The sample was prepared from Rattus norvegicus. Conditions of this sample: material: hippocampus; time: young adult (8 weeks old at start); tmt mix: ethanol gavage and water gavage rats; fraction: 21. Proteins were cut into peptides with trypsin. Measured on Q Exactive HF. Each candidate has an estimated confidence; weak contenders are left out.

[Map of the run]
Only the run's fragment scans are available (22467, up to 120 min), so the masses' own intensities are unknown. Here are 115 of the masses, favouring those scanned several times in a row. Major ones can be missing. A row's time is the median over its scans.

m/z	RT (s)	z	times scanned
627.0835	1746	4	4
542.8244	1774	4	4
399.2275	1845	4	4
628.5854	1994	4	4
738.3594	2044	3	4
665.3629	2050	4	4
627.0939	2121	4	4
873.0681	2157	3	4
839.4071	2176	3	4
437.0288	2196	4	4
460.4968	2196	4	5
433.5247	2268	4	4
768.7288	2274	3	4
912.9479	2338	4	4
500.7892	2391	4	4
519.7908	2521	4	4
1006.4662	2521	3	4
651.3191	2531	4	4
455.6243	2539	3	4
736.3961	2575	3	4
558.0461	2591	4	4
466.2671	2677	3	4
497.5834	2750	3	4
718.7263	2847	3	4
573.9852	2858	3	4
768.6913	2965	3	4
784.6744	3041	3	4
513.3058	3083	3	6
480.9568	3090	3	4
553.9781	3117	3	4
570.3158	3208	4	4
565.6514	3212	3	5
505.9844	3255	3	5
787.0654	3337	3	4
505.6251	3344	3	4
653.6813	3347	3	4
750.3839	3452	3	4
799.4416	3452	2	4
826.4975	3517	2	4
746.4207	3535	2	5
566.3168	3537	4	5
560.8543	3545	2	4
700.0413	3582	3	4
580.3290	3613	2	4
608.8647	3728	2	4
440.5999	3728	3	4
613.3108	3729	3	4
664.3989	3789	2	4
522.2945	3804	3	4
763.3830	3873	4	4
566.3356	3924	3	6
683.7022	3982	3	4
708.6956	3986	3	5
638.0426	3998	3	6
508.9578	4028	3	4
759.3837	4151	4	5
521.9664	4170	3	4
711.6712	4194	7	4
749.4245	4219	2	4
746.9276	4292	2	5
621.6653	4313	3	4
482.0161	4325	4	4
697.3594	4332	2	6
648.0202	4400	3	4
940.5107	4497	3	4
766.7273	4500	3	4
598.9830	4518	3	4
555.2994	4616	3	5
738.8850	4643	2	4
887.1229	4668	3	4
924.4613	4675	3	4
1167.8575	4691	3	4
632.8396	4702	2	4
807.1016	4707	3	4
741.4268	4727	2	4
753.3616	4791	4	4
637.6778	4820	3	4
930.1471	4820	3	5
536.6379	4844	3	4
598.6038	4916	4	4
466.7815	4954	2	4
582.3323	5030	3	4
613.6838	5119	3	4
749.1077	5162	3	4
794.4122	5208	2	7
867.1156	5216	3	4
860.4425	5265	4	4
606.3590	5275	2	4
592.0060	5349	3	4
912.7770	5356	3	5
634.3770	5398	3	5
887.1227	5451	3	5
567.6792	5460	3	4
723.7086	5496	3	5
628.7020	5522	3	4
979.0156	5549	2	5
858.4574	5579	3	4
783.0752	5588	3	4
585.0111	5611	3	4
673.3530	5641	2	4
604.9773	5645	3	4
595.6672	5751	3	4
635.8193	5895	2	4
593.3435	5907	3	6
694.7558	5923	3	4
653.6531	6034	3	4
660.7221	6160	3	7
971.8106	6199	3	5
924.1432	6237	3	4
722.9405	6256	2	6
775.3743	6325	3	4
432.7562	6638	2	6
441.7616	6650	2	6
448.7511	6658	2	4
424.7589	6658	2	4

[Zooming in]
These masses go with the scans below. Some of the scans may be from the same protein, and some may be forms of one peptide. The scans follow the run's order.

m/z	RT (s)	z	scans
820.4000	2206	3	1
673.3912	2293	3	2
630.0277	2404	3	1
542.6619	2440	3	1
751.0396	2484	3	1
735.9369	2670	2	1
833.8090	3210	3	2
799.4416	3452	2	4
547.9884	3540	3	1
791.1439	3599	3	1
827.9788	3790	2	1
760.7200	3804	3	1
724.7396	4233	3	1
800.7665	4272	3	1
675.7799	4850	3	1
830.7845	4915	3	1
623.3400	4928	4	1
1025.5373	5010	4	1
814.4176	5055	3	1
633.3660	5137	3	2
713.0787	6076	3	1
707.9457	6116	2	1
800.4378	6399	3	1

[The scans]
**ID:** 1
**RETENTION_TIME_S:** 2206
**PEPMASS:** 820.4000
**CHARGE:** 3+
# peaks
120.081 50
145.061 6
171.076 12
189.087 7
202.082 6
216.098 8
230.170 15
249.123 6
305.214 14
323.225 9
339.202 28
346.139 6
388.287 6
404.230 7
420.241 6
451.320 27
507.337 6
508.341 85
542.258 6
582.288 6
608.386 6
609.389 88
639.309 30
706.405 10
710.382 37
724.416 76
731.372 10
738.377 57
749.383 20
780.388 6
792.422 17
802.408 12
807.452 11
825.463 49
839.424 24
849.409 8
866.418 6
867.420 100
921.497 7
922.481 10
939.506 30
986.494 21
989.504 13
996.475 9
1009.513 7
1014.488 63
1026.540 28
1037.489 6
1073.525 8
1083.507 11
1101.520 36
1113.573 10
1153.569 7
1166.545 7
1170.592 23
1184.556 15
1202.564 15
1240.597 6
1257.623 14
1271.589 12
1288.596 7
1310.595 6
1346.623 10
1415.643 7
Leading candidate: [TMTpro]-SCSGVEFSTSGSSNTDTGK[TMTpro] (99%)
Source protein: Non-selective voltage-gated ion channel VDAC2 (Vdac2, P81155)
Annotated peaks: {"b6": 867.420, "y3": 609.389, "y2": 508.341, "y4": 724.416, "b7": 1014.488, "b5": 738.377, "Imm-F": 120.081, "y5": 825.463, "a5": 710.382, "b8": 1101.520, "y6": 939.506, "b4": 639.309, "y7": 1026.540, "y1": 451.320, "a6": 839.424, "y9": 1170.592, "a7": 986.494, "b9-H2O": 1184.556, "b9": 1202.564, "y10": 1257.623, "intact tag": 305.214, "b10-H2O": 1271.589, "internal-ST-H2O": 171.076, "b8-H2O": 1083.507, "y5-H2O": 807.452, "y8": 1113.573, "y4-H2O": 706.405, "y6-NH3": 922.481, "b11": 1346.623, "b7-H2O": 996.475, "internal-NT": 216.098, "b6-H2O": 849.409, "a8": 1073.525, "y7-NH3": 1009.513, "y9-NH3": 1153.569, "b12-H2O": 1415.643, "y6-H2O": 921.497, "internal-ST": 189.087, "y5-H2O 2+": 404.230, "internal-SN": 202.082, "internal-SG": 145.061, "b3": 582.288, "y10-NH3": 1240.597}

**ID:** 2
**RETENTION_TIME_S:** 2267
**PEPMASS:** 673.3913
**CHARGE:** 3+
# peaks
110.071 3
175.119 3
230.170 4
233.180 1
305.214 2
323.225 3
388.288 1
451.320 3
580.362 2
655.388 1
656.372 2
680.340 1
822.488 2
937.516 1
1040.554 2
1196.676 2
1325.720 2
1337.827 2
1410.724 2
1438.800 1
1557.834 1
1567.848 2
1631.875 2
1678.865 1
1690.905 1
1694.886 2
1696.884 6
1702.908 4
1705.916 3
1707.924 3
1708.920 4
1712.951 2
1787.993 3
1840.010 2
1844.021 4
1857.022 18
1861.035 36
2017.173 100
Leading candidate: [TMTpro]-SQEK[TMTpro]DELEK[TMTpro] (90%)
Source protein: Apoptotic chromatin condensation inducer in the nucleus (Acin1, E9PST5)
Annotated peaks: {"y1": 451.320, "intact tag": 305.214, "b5": 1196.676, "b8": 1567.848, "b6": 1325.720, "y4": 822.488, "y2": 580.362, "y5": 937.516, "b7": 1438.800}

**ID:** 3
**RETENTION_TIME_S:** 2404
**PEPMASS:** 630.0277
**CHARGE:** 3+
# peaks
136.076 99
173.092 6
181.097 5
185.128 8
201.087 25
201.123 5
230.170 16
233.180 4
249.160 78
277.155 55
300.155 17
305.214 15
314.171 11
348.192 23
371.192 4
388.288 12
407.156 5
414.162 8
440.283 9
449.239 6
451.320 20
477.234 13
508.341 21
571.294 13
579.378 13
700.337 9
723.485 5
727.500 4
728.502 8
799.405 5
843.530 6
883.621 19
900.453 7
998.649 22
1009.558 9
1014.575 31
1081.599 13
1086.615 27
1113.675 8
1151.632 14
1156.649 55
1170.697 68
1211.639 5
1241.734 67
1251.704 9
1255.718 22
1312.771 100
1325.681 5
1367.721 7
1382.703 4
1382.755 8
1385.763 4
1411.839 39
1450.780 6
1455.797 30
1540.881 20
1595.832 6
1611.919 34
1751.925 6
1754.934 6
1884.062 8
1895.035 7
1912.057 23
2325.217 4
Leading candidate: YLAEVAAGDDK[TMTpro]K[TMTpro] (99%)
Source protein: 14-3-3 protein zeta/delta (Ywhaz, P63102)
Annotated peaks: {"y7": 1312.771, "Imm-Y": 136.076, "a2": 249.160, "y5": 1170.697, "y6": 1241.734, "b2": 277.155, "y8": 1411.839, "y10": 1611.919, "internal-AE": 201.087, "b3": 348.192, "y3": 998.649, "y1": 451.320, "y9": 1540.881, "y2": 883.621, "internal-AEV": 300.155, "intact tag": 305.214, "b4": 477.234, "internal-LAE": 314.171, "y4": 1113.675, "internal-LA": 185.128, "a4": 449.239, "internal-AE-CO": 173.092, "internal-AEVA": 371.192}

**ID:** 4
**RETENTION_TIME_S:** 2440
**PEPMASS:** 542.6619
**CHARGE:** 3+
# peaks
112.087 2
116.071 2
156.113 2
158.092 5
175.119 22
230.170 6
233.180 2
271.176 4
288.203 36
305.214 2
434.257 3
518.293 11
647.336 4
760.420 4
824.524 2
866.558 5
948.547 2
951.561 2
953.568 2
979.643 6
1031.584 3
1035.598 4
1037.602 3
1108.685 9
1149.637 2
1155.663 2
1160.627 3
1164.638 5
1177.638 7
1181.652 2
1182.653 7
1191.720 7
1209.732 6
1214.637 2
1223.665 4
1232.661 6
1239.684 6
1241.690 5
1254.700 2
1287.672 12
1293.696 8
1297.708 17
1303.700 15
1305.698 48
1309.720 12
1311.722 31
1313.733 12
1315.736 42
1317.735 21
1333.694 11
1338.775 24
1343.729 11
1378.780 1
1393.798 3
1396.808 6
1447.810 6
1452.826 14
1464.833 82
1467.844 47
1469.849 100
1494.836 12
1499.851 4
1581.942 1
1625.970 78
Leading candidate: [TMTpro]-EK[TMTpro]IETELR (99%)
Source protein: 14-3-3 protein zeta/delta (Ywhaz, P63102)
Annotated peaks: {"precursor": 1625.970, "y2": 288.203, "b6": 1338.775, "y1": 175.119, "y4": 518.293, "b4": 1108.685, "b5-H2O": 1191.720, "b5": 1209.732, "b3": 979.643, "y1-NH3": 158.092, "b2": 866.558, "y2-NH3": 271.176, "y6": 760.420, "y5": 647.336, "b1": 434.257, "intact tag": 305.214, "Imm-R-NH3": 112.087}

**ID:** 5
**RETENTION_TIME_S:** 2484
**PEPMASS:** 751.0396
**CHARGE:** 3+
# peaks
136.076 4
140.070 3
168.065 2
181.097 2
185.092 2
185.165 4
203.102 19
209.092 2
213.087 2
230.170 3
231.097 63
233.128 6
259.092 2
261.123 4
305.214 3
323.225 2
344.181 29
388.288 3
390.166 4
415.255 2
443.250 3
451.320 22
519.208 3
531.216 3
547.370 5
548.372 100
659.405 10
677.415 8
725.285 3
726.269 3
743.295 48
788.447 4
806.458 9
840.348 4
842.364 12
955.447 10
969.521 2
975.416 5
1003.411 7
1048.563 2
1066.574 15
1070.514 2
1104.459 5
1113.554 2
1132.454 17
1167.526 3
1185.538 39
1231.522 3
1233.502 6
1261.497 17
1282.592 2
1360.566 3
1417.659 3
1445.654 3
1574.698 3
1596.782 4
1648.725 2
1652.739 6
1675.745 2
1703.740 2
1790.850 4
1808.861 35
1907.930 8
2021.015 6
Leading candidate: TEIVPDRDGSDPYEEPK[TMTpro] (99%)
Source protein: Ethanolamine-phosphate cytidylyltransferase (Pcyt2, O88637)
Annotated peaks: {"y2": 548.372, "b2": 231.097, "b11": 1185.538, "y13": 1808.861, "b3": 344.181, "y1": 451.320, "a2": 203.102, "y6": 1066.574, "y3-H2O": 659.405, "y4": 806.458, "y3": 677.415, "y14": 1907.930, "y15": 2021.015, "internal-PY-CO": 233.128, "y13-H2O": 1790.850, "internal-PY": 261.123, "Imm-Y": 136.076, "internal-PYE": 390.166, "y11": 1596.782, "y4-H2O": 788.447, "intact tag": 305.214, "b11-H2O": 1167.526, "b4": 443.250, "b13": 1445.654, "a13": 1417.659, "b14": 1574.698, "internal-PYEE": 519.208, "y5": 969.521, "b15": 1703.740, "y6-H2O": 1048.563, "b12": 1282.592, "a15": 1675.745, "b2-H2O": 213.087, "b10": 1070.514, "a4": 415.255, "internal-EE": 259.092}

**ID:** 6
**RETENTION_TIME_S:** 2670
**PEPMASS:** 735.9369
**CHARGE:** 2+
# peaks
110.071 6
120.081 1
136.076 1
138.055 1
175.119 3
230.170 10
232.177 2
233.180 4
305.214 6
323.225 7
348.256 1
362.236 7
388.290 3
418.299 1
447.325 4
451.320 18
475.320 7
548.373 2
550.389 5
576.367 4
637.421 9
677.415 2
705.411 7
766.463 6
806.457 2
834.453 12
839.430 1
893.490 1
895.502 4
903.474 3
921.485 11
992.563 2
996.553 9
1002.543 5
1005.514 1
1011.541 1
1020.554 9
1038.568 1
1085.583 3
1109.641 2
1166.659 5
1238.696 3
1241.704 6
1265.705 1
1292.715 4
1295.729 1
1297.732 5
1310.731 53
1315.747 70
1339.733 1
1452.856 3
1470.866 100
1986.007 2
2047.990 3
Leading candidate: [TMTpro]-GITEESVK[TMTpro] (99%)
Source protein: Apoptotic chromatin condensation inducer in the nucleus (Acin1, E9PST5)
Annotated peaks: {"precursor": 1470.866, "y1": 451.320, "b5": 834.453, "b6": 921.485, "b7": 1020.554, "y3": 637.421, "y6": 996.553, "b2": 475.320, "b4": 705.411, "b1": 362.236, "intact tag": 305.214, "y4": 766.463, "b7-H2O": 1002.543, "y2": 550.389, "b3": 576.367, "y5": 895.502, "a2": 447.325, "b6-H2O": 903.474, "a3": 548.373, "a5": 806.457, "y7": 1109.641, "a7": 992.563, "a4": 677.415, "a6": 893.490}

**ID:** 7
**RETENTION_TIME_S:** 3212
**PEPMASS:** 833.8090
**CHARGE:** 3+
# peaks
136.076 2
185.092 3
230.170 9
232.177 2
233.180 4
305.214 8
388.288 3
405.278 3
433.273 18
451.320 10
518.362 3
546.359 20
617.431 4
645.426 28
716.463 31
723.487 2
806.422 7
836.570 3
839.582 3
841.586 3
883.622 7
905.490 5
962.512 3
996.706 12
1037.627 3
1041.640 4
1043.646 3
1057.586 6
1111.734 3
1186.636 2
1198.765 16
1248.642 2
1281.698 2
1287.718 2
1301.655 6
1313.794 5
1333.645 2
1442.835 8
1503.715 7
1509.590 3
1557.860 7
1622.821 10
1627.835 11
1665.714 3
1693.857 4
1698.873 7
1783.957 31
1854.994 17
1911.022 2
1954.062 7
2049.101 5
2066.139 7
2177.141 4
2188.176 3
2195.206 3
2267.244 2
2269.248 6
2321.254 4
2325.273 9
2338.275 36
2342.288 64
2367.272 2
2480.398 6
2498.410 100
Leading candidate: [TMTpro]-QLVAPEDEDSDIK[TMTpro]K[TMTpro] (99%)
Source protein: Ras-specific guanine nucleotide-releasing factor 1 (Rasgrf1, P28818)
Annotated peaks: {"y10": 1783.957, "b4": 716.463, "b3": 645.426, "b2": 546.359, "b1": 433.273, "y11": 1854.994, "y5": 1198.765, "y3": 996.706, "y1": 451.320, "y7": 1442.835, "intact tag": 305.214, "y8": 1557.860, "y2": 883.622, "y12": 1954.062, "b11": 1503.715, "b7": 1057.586, "b9": 1301.655, "b13": 2049.101, "y6": 1313.794, "a3": 617.431, "a2": 518.362, "a1": 405.278, "y4": 1111.734, "b8": 1186.636}

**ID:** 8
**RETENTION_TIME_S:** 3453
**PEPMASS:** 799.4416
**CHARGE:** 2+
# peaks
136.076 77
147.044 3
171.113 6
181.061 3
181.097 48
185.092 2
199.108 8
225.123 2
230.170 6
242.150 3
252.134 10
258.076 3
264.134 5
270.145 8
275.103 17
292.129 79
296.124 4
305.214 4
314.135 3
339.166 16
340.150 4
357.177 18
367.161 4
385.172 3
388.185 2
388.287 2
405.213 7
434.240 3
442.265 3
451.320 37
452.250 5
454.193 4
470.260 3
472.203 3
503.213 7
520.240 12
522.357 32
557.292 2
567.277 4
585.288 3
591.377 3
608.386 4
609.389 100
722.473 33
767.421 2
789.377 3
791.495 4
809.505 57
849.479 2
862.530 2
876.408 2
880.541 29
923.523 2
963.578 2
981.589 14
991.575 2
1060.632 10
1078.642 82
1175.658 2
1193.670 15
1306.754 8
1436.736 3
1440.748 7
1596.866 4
Leading candidate: YQLDPTASISAK[TMTpro] (99%)
Source protein: Non-selective voltage-gated ion channel VDAC2 (Vdac2, P81155)
Annotated peaks: {"y3": 609.389, "y8": 1078.642, "b2": 292.129, "Imm-Y": 136.076, "y5": 809.505, "internal-PT-H2O": 181.097, "y1": 451.320, "y4": 722.473, "y2": 522.357, "y6": 880.541, "internal-QLD": 357.177, "b2-NH3": 275.103, "y9": 1193.670, "y7": 981.589, "b4": 520.240, "internal-PTA-H2O": 252.134, "y8-H2O": 1060.632, "y10": 1306.754, "internal-PT": 199.108, "internal-PTA": 270.145, "b3": 405.213, "b4-NH3": 503.213, "internal-PT-CO": 171.113, "a2": 264.134, "internal-DPT-H2O": 296.124, "y5-H2O": 791.495, "intact tag": 305.214, "internal-DPT": 314.135, "internal-DPTA": 385.172, "b7": 789.377, "y3-H2O": 591.377, "internal-QL": 242.150, "internal-PTASI": 470.260, "y7-H2O": 963.578, "b3-NH3": 388.185, "b8": 876.408, "internal-PTASIS": 557.292, "y6-H2O": 862.530, "y9-H2O": 1175.658}

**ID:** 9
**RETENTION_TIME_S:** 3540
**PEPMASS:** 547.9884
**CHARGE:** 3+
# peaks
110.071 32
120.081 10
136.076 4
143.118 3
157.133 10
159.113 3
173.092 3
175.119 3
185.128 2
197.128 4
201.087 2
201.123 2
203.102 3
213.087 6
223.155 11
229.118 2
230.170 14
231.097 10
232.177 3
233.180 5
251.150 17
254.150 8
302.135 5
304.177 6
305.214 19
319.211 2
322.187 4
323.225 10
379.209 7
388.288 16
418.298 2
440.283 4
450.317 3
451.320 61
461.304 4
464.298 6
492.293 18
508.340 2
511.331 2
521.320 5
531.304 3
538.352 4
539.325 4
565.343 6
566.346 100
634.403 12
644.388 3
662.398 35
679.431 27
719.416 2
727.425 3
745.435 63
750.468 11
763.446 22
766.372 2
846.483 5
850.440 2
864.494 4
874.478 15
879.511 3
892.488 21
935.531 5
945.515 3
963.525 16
Leading candidate: no confident match

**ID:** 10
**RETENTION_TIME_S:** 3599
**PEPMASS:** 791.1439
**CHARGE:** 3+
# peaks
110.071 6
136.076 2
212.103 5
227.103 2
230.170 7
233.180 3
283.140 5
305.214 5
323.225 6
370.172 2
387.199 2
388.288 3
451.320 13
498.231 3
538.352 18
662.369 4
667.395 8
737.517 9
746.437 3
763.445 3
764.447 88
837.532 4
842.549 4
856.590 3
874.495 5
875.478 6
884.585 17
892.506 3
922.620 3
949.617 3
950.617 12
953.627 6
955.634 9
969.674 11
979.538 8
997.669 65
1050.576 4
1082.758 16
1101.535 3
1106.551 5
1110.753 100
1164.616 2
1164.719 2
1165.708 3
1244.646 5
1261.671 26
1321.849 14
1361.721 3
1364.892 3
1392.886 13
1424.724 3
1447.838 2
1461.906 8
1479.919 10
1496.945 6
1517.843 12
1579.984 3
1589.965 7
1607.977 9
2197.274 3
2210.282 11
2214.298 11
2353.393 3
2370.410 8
Leading candidate: [TMTpro]-K[TMTpro]FLIPNASQPESK[TMTpro] (99%)
Source protein: 14-3-3 protein zeta/delta (Ywhaz, P63102)
Annotated peaks: {"b4": 1110.753, "y4": 764.447, "b3": 997.669, "y9": 1261.671, "y2": 538.352, "b2": 884.585, "a4": 1082.758, "b6": 1321.849, "y1": 451.320, "b7": 1392.886, "a3": 969.674, "b8": 1479.919, "b1": 737.517, "b9": 1607.977, "y3": 667.395, "b8-H2O": 1461.906, "y6": 979.538, "b9-H2O": 1589.965, "y5-NH3": 875.478, "y5-H2O": 874.495, "intact tag": 305.214, "internal-PN": 212.103, "internal-PNA": 283.140, "y9-NH3": 1244.646, "y7": 1050.576, "y4-H2O": 746.437, "y5": 892.506, "internal-PNASQ": 498.231, "a9": 1579.984, "a7": 1364.892, "a2": 856.590, "internal-PE": 227.103, "internal-PNAS": 370.172, "y8": 1164.616}

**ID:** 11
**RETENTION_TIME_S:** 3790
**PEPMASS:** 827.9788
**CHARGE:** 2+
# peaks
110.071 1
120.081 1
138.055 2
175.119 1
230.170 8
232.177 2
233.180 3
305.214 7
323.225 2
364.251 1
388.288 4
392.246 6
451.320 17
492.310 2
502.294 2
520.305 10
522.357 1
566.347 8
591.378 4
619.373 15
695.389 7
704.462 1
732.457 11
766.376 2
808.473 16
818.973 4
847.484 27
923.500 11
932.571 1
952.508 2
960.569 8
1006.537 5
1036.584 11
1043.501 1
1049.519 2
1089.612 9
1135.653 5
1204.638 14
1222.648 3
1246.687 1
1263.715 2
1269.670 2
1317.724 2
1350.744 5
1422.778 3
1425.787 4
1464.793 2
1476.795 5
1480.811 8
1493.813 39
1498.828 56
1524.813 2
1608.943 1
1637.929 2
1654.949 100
Leading candidate: [TMTpro]-SQVLDLEDK[TMTpro] (99%)
Source protein: KN motif and ankyrin repeat domains 4 (Kank4, D4A6X3)
Annotated peaks: {"precursor": 1654.949, "b5": 847.484, "y1": 451.320, "y4": 808.473, "b3": 619.373, "b8": 1204.638, "y6": 1036.584, "y5": 923.500, "b4": 732.457, "b2": 520.305, "b7": 1089.612, "b6": 960.569, "y2": 566.347, "y3": 695.389, "intact tag": 305.214, "b1": 392.246, "y7": 1135.653, "precursor-H2O 2+": 818.973, "a3": 591.378, "y8": 1263.715, "a2": 492.310, "b2-H2O": 502.294, "a1": 364.251, "y8-NH3": 1246.687, "a4": 704.462, "a6": 932.571}

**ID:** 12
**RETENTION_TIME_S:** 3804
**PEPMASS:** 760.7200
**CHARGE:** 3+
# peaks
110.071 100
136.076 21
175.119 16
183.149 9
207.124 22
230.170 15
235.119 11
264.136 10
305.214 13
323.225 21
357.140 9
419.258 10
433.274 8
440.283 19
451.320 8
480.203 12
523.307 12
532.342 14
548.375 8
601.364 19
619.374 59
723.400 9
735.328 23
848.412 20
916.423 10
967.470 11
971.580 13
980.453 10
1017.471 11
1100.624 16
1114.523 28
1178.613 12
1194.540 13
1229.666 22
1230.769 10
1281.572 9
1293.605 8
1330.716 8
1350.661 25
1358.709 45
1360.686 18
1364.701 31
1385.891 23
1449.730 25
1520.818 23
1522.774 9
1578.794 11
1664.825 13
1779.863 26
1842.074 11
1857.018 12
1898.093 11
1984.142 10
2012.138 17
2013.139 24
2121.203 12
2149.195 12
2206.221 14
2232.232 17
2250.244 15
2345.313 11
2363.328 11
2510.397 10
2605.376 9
Leading candidate: [TMTpro]-NLSPPSVSSQMITEESNR (90%)
Source protein: Ring finger protein 214 (Rnf214, D4A3V4)
Annotated peaks: {"b3": 619.374, "y6": 735.328, "y7": 848.412, "b3-H2O": 601.364, "y1": 175.119, "b2": 532.342, "y10": 1194.540, "intact tag": 305.214, "b1": 419.258, "y11": 1281.572}

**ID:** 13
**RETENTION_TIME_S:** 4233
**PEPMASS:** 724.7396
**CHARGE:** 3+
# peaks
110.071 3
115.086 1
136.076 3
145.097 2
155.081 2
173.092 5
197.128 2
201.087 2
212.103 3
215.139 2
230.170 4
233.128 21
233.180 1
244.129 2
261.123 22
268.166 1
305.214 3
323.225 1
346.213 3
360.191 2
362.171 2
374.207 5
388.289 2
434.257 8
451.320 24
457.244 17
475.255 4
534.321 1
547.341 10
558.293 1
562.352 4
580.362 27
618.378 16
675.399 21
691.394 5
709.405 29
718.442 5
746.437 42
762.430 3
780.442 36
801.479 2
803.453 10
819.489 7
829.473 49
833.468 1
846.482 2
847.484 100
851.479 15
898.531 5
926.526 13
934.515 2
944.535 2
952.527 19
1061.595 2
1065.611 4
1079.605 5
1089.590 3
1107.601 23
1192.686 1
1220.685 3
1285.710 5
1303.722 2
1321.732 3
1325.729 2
Leading candidate: [TMTpro]-EIAGATPYITAAEEK[TMTpro] (99%)
Source protein: MICOS complex subunit Mic60 (Immt, Q3KR86)
Annotated peaks: {"b6": 847.484, "b6-H2O": 829.473, "b5": 746.437, "y4": 780.442, "y3": 709.405, "y2": 580.362, "y1": 451.320, "b8": 1107.601, "internal-PY": 261.123, "internal-PY-CO": 233.128, "b4": 675.399, "y6": 952.527, "b3": 618.378, "y5": 851.479, "b7-H2O": 926.526, "b2": 547.341, "b1": 434.257, "a6": 819.489, "y3-H2O": 691.394, "internal-AT": 173.092, "internal-PYI": 374.207, "a5": 718.442, "a8": 1079.605, "y2-H2O": 562.352, "internal-TPYI": 475.255, "y7": 1065.611, "b10": 1321.732, "b8-H2O": 1089.590, "intact tag": 305.214, "y4-H2O": 762.430, "Imm-Y": 136.076, "b9": 1220.685, "internal-AT-CO": 145.097, "b7": 944.535, "internal-IT-H2O": 197.128, "internal-AE": 201.087, "internal-TPY": 362.171, "b10-H2O": 1303.722, "internal-IT": 215.139, "internal-TAA": 244.129, "internal-AT-H2O": 155.081, "y6-H2O": 934.515, "y9": 1325.729, "y5-H2O": 833.468, "a9": 1192.686}

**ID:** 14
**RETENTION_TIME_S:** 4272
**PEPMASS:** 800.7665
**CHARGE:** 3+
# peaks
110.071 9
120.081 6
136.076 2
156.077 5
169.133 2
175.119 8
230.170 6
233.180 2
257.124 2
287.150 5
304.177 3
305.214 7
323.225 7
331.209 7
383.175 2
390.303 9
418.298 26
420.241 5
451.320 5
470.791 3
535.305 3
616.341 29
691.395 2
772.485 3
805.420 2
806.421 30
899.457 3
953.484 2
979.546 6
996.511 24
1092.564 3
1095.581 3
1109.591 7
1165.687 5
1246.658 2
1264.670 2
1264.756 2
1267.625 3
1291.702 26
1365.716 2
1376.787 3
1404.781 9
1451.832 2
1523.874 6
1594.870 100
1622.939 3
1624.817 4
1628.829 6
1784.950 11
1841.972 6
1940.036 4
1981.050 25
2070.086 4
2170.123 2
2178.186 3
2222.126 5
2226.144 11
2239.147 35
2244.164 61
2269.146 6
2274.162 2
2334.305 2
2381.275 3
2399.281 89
Leading candidate: [TMTpro]-DTGLDFRPVVPPAN[Deamidated]GVEGVR (98%)
Source protein: Ring finger protein 214 (Rnf214, D4A3V4)
Annotated peaks: {"y15": 1594.870, "b5": 806.421, "y6": 616.341, "y13": 1291.702, "y19": 1981.050, "y10": 996.511, "b14": 1784.950, "b10": 1404.781, "y1": 175.119, "y3": 331.209, "intact tag": 305.214, "b7": 1109.591, "Imm-F": 120.081, "b15": 1841.972, "b1": 420.241, "b17": 2070.086, "y11": 1095.581, "b7-NH3": 1092.564, "a10": 1376.787, "internal-FR": 304.177, "y9": 899.457, "b6": 953.484, "b4": 691.395}

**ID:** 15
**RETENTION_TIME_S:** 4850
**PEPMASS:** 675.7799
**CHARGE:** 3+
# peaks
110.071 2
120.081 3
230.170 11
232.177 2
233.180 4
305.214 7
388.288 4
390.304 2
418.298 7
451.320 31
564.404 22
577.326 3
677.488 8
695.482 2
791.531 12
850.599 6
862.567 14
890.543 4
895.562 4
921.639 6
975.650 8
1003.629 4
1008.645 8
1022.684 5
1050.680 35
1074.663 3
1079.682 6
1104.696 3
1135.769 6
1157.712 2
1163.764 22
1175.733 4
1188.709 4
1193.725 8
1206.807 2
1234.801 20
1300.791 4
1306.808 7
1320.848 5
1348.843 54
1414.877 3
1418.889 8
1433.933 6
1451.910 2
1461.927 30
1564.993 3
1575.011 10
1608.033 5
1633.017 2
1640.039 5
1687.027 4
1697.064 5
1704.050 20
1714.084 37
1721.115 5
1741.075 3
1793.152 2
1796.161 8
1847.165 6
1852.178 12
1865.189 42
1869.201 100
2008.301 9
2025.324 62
Leading candidate: [TMTpro]-LK[TMTpro]AEIANLIK[TMTpro] (99%)
Source protein: Ras-specific guanine nucleotide-releasing factor 1 (Rasgrf1, P28818)
Annotated peaks: {"precursor": 2025.324, "b7": 1348.843, "b4": 1050.680, "y1": 451.320, "b8": 1461.927, "y2": 564.404, "b5": 1163.764, "b6": 1234.801, "y5": 862.567, "y4": 791.531, "b9": 1575.011, "y3": 677.488, "y6": 975.650, "b1": 418.298, "intact tag": 305.214, "a8": 1433.933, "a5": 1135.769, "b2": 850.599, "b3": 921.639, "a4": 1022.684, "y9": 1608.033, "a7": 1320.848, "y8": 1175.733, "y7": 1104.696, "y8-H2O": 1157.712, "a1": 390.304, "a6": 1206.807}

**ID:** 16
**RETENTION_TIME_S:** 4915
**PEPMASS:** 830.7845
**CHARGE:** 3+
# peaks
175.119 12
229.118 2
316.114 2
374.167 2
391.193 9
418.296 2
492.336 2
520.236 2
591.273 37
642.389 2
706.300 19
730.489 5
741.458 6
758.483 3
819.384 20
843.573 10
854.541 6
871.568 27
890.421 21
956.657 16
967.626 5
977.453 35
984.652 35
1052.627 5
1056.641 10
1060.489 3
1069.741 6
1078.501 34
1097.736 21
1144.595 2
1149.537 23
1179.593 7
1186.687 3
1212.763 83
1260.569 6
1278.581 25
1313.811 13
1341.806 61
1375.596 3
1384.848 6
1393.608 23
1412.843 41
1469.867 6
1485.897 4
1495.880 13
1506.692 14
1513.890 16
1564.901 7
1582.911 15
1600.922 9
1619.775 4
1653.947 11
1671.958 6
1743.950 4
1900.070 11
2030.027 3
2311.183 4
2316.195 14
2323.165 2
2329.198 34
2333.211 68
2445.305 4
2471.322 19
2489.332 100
Leading candidate: [TMTpro]-RPTVLILDEATSALDAESER (99%)
Source protein: Mitochondrial potassium channel ATP-binding subunit (Abcb8, Q5RKI8)
Annotated peaks: {"b8": 1212.763, "b9": 1341.806, "b10": 1412.843, "y5": 591.273, "y9": 977.453, "b6": 984.652, "y10": 1078.501, "b5": 871.568, "y12": 1278.581, "y13": 1393.608, "y11": 1149.537, "y8": 890.421, "b7": 1097.736, "y7": 819.384, "y6": 706.300, "a6": 956.657, "b11": 1513.890, "b12-H2O": 1582.911, "y14": 1506.692, "a9": 1313.811, "b11-H2O": 1495.880, "y1": 175.119, "b15": 1900.070, "b13-H2O": 1653.947, "a5": 843.573, "y3": 391.193, "b12": 1600.922, "y12-H2O": 1260.569, "a7": 1069.741, "b5-NH3": 854.541, "b13": 1671.958, "a10": 1384.848, "b4-NH3": 741.458, "a4": 730.489, "b6-NH3": 967.626, "a11": 1485.897, "y15": 1619.775, "y19": 2030.027, "y13-H2O": 1375.596, "b4": 758.483, "y10-H2O": 1060.489, "y4": 520.236, "y3-NH3": 374.167, "b3-NH3": 642.389, "internal-LD": 229.118, "internal-DEA": 316.114}

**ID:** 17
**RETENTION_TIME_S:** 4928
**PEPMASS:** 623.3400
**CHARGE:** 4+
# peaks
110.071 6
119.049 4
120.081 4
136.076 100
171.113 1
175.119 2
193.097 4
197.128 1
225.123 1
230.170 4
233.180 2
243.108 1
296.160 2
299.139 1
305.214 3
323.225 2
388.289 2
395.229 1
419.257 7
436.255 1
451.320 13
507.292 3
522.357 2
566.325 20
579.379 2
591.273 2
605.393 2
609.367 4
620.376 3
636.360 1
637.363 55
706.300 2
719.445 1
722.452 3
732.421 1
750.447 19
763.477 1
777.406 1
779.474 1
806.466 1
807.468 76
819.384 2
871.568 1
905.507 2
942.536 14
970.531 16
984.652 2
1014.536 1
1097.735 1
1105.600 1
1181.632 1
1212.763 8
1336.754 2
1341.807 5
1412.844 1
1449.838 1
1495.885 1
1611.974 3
Same neutral mass as scan 16, at another charge and at about the same time. The peaks in common include that scan's b7, b8, b9, b10, y1, y5, y6 and y7.
Leading candidate: [TMTpro]-RPTVLILDEATSALDAESER (90%)
Source protein: Mitochondrial potassium channel ATP-binding subunit (Abcb8, Q5RKI8)
Annotated peaks: {"b8": 1212.763, "b9": 1341.807, "intact tag": 305.214, "y6": 706.300, "b6": 984.652, "y1": 175.119, "y5": 591.273, "y7": 819.384, "b10": 1412.844, "b11-H2O": 1495.885, "b7": 1097.735, "b5": 871.568}

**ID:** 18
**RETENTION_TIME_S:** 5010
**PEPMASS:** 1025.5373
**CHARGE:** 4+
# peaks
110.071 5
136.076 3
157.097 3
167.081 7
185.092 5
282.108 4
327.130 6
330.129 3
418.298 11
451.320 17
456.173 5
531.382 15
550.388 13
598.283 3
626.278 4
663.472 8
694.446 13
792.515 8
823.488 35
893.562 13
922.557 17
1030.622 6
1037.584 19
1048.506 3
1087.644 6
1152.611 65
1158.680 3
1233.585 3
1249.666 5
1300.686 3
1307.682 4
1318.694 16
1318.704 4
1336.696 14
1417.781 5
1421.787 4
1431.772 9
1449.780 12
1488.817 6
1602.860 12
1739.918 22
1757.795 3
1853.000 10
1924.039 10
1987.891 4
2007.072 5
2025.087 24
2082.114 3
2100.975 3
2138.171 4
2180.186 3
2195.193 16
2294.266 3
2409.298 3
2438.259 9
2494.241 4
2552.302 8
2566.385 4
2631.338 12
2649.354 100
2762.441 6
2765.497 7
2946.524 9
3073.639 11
Leading candidate: [TMTpro]-IIYEVDDPSLPNDEGITALHNAVC[Carbamidomethyl]AGHTEIVK[TMTpro] (99%)
Source protein: Tumor protein p53 binding protein, 2 (Tp53bp2, A0A8I6AMB5)
Annotated peaks: {"b7": 1152.611, "b4": 823.488, "y16": 2025.087, "y13": 1739.918, "b6": 1037.584, "b5": 922.557, "y1": 451.320, "y18": 2195.193, "b9-H2O": 1318.694, "b2": 531.382, "b9": 1336.696, "y5": 893.562, "y2": 550.388, "b3": 694.446, "y12": 1602.860, "b10": 1449.780, "b1": 418.298, "y15": 1924.039, "y14": 1853.000, "b10-H2O": 1431.772, "y4": 792.515, "y3": 663.472, "internal-PS-H2O": 167.081, "y7": 1087.644, "y11": 1488.817, "y6": 1030.622, "internal-PND": 327.130, "Imm-H": 110.071, "internal-PS": 185.092, "internal-PNDE": 456.173, "y10": 1417.781, "y16-H2O": 2007.072, "b8": 1249.666, "a10": 1421.787, "y17": 2138.171, "y9": 1318.704, "internal-PNDEGI": 626.278, "internal-VDD": 330.129, "internal-PS-CO": 157.097, "Imm-Y": 136.076, "y8": 1158.680}

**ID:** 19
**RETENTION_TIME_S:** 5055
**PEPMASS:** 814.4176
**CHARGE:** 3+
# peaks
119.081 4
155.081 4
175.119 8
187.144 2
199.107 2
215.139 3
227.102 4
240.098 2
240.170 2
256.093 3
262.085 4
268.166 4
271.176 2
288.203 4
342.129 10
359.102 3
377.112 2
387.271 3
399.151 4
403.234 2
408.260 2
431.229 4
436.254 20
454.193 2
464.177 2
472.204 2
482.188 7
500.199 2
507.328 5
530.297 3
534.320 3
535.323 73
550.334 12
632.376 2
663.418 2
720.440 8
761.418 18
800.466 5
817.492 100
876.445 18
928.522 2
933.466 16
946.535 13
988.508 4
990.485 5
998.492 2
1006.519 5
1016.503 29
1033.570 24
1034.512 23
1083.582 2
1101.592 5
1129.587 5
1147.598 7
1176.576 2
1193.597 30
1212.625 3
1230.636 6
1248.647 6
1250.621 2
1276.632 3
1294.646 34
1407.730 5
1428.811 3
Leading candidate: [TMTpro]-MVPEDGTLTC[Carbamidomethyl]SEPGIYVLR (99%)
Source protein: SEC14-like protein 2 (Sec14l2, Q99MS0)
Annotated peaks: {"y7": 817.492, "b2": 535.323, "y11": 1294.646, "y10": 1193.597, "b7-H2O": 1016.503, "y9": 1033.570, "b7": 1034.512, "b1": 436.254, "b5": 876.445, "b4": 761.418, "b6": 933.466, "y8": 946.535, "y4": 550.334, "internal-PED": 342.129, "y1": 175.119, "y6": 720.440, "b8": 1147.598, "b9": 1248.647, "b9-H2O": 1230.636, "b8-H2O": 1129.587, "a2": 507.328, "y12": 1407.730, "y7-NH3": 800.466, "a7": 1006.519, "internal-PGIY": 431.229, "internal-PG": 155.081, "internal-PEDG": 399.151, "internal-PGI": 268.166, "y2": 288.203, "internal-TC[Carbamidomethyl]": 262.085, "internal-PE": 227.102, "y3": 387.271, "internal-TL": 215.139, "internal-PGIYV": 530.297, "internal-C[Carbamidomethyl]SE-H2O": 359.102, "y11-H2O": 1276.632, "y5": 663.418, "y8-H2O": 928.522, "b3": 632.376, "internal-TL-CO": 187.144, "y2-NH3": 271.176, "internal-PE-CO": 199.107, "internal-C[Carbamidomethyl]SE": 377.112, "y10-NH3": 1176.576, "a1": 408.260, "internal-PEDGT": 500.199}

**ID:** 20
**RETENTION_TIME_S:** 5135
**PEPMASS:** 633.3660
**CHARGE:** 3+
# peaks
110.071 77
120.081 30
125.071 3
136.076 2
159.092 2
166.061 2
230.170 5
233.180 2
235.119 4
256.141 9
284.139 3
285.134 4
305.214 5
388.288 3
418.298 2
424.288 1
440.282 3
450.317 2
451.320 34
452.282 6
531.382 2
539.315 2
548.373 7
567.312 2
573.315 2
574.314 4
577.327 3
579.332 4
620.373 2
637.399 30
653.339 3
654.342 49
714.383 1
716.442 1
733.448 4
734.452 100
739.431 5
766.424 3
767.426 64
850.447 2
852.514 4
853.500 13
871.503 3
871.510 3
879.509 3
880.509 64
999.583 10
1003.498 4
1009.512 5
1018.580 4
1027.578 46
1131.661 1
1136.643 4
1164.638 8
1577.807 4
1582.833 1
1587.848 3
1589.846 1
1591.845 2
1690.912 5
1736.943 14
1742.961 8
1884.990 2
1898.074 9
Leading candidate: [TMTpro]-FSDIIFHPWK[TMTpro] (99%)
Source protein: GRAM domain containing 1B (Gramd1b, A0ABK0LIC7)
Annotated peaks: {"y3": 734.452, "Imm-H": 110.071, "b4": 767.426, "b5": 880.509, "b3": 654.342, "b6": 1027.578, "y1": 451.320, "y2": 637.399, "Imm-F": 120.081, "y4-H2O": 853.500, "a6": 999.583, "precursor": 1898.074, "b7": 1164.638, "b1": 452.282, "intact tag": 305.214, "a4": 739.431, "internal-FH": 285.134, "a5": 852.514, "y5": 1018.580, "a7": 1136.643, "internal-HP": 235.119, "internal-PW": 284.139, "y4": 871.510, "y2-NH3": 620.373, "Imm-W": 159.092, "b2": 539.315, "y6": 1131.661, "y3-H2O": 716.442, "a1": 424.288}

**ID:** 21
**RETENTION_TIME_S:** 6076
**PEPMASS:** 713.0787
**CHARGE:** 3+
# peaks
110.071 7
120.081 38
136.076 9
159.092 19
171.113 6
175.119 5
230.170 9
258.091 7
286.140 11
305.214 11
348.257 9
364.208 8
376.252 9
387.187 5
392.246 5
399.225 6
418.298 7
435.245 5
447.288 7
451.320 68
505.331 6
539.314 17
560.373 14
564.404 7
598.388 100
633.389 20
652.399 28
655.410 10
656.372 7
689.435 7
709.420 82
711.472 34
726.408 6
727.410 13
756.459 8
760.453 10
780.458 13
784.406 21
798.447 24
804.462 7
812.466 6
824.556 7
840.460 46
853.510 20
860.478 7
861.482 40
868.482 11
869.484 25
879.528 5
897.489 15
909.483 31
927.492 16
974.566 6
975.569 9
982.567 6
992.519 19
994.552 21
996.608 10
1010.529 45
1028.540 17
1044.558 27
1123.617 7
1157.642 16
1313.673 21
Leading candidate: [TMTpro]-AYLGMSTLGDLIFK[TMTpro] (99%)
Source protein: Symplekin scaffold protein (Sympk, A0A0G2K1E5)
Annotated peaks: {"y2": 598.388, "b4": 709.420, "y1": 451.320, "b5": 840.460, "b7-H2O": 1010.529, "Imm-F": 120.081, "y3": 711.472, "b6-H2O": 909.483, "b3": 652.399, "b10": 1313.673, "b2": 539.314, "b7": 1028.540, "b6": 927.492, "internal-LGD": 286.140, "intact tag": 305.214, "y6": 996.608, "Imm-Y": 136.076, "a1": 348.257, "b1": 376.252, "y4": 824.556, "b8-H2O": 1123.617, "internal-LG": 171.113, "a5": 812.466, "internal-LGDL": 399.225, "internal-TLGD": 387.187}

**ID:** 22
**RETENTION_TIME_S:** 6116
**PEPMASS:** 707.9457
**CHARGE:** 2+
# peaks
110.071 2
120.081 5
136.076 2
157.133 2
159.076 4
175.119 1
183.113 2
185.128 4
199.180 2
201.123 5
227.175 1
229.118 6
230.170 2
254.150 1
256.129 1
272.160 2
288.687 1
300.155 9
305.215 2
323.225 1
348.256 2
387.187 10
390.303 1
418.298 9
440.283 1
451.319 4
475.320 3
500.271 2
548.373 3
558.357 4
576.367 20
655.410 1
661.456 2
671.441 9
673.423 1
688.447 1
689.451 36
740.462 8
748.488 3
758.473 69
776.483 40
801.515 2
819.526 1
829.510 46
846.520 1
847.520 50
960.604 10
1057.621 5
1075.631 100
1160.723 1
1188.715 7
Leading candidate: not identified

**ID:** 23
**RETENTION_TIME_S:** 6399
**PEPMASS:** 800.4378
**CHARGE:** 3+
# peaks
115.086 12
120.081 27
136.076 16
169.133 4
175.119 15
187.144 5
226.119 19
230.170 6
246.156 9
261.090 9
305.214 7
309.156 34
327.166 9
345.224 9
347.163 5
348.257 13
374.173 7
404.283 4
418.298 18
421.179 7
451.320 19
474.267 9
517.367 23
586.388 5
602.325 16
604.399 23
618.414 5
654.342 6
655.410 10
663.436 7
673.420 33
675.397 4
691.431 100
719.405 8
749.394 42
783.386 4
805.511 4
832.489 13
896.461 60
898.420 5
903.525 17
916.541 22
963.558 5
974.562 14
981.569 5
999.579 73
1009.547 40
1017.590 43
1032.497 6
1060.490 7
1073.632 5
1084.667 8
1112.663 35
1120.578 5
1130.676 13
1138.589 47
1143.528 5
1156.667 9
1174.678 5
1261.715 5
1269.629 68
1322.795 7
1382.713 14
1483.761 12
Leading candidate: [TMTpro]-LVSSPQTIMELFFQEVAR (99%)
Source protein: Nucleoporin 160 (Nup160, D3ZBL6)
Annotated peaks: {"b4": 691.431, "b7-H2O": 999.579, "y10": 1269.629, "y7": 896.461, "y9": 1138.589, "b7": 1017.590, "y6": 749.394, "y8": 1009.547, "b8-H2O": 1112.663, "internal-PQT-H2O": 309.156, "b4-H2O": 673.420, "Imm-F": 120.081, "b3": 604.399, "b2": 517.367, "b6": 916.541, "internal-PQ": 226.119, "b1": 418.298, "y5": 602.325, "y1": 175.119, "y11": 1382.713, "b8": 1130.676, "y12": 1483.761, "internal-PQT": 327.166, "internal-ME": 261.090, "y4": 474.267, "y2": 246.156, "y3": 345.224, "internal-IME": 374.173, "a4": 663.436, "intact tag": 305.214, "y9-H2O": 1120.578, "b9": 1261.715, "b3-H2O": 586.388}

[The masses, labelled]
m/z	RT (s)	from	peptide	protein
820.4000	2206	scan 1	[TMTpro]-SCSGVEFSTSGSSNTDTGK[TMTpro]	Vdac2
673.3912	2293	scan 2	[TMTpro]-SQEK[TMTpro]DELEK[TMTpro]	Acin1
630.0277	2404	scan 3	YLAEVAAGDDK[TMTpro]K[TMTpro]	Ywhaz
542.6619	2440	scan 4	[TMTpro]-EK[TMTpro]IETELR	Ywhaz
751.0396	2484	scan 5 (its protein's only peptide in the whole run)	TEIVPDRDGSDPYEEPK[TMTpro]	Pcyt2 (rests on one peptide)
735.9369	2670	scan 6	[TMTpro]-GITEESVK[TMTpro]	Acin1
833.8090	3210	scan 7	[TMTpro]-QLVAPEDEDSDIK[TMTpro]K[TMTpro]	Rasgrf1
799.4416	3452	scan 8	YQLDPTASISAK[TMTpro]	Vdac2
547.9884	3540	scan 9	not assigned	-
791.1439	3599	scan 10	[TMTpro]-K[TMTpro]FLIPNASQPESK[TMTpro]	Ywhaz
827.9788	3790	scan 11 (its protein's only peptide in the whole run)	[TMTpro]-SQVLDLEDK[TMTpro]	Kank4 (rests on one peptide)
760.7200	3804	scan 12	[TMTpro]-NLSPPSVSSQMITEESNR	Rnf214
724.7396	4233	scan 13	[TMTpro]-EIAGATPYITAAEEK[TMTpro]	Immt
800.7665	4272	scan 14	[TMTpro]-DTGLDFRPVVPPAN[Deamidated]GVEGVR	Rnf214
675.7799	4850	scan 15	[TMTpro]-LK[TMTpro]AEIANLIK[TMTpro]	Rasgrf1
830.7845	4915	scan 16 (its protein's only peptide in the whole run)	[TMTpro]-RPTVLILDEATSALDAESER	Abcb8 (rests on one peptide)
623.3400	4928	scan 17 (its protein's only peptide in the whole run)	[TMTpro]-RPTVLILDEATSALDAESER	Abcb8 (rests on one peptide)
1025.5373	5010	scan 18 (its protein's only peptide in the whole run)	[TMTpro]-IIYEVDDPSLPNDEGITALHNAVC[Carbamidomethyl]AGHTEIVK[TMTpro]	Tp53bp2 (rests on one peptide)
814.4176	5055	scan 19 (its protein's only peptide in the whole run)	[TMTpro]-MVPEDGTLTC[Carbamidomethyl]SEPGIYVLR	Sec14l2 (rests on one peptide)
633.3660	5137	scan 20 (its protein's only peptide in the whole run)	[TMTpro]-FSDIIFHPWK[TMTpro]	Gramd1b (rests on one peptide)
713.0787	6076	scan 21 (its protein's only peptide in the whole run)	[TMTpro]-AYLGMSTLGDLIFK[TMTpro]	Sympk (rests on one peptide)
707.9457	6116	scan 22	not assigned	-
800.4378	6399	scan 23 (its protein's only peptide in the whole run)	[TMTpro]-LVSSPQTIMELFFQEVAR	Nup160 (rests on one peptide)

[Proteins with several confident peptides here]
- Scans 1 and 8: 2 peptides of Non-selective voltage-gated ion channel VDAC2 (Vdac2, P81155). These scans cover residues 47-65 and 237-248 of its 295 residues.
- Scans 2 and 6: 2 peptides of Apoptotic chromatin condensation inducer in the nucleus (Acin1, E9PST5). These scans cover residues 330-338 and 542-549 of its 1339 residues.
- Scans 3, 4 and 10: 3 peptides of 14-3-3 protein zeta/delta (Ywhaz, P63102). These scans cover residues 84-91, 103-115 and 128-139 of its 245 residues.
- Scans 7 and 15: 2 peptides of Ras-specific guanine nucleotide-releasing factor 1 (Rasgrf1, P28818). These scans cover residues 174-183 and 192-205 of its 1244 residues.
- Scans 12 and 14: 2 peptides of Ring finger protein 214 (Rnf214, D4A3V4). These scans cover residues 46-63 and 166-185 of its 703 residues.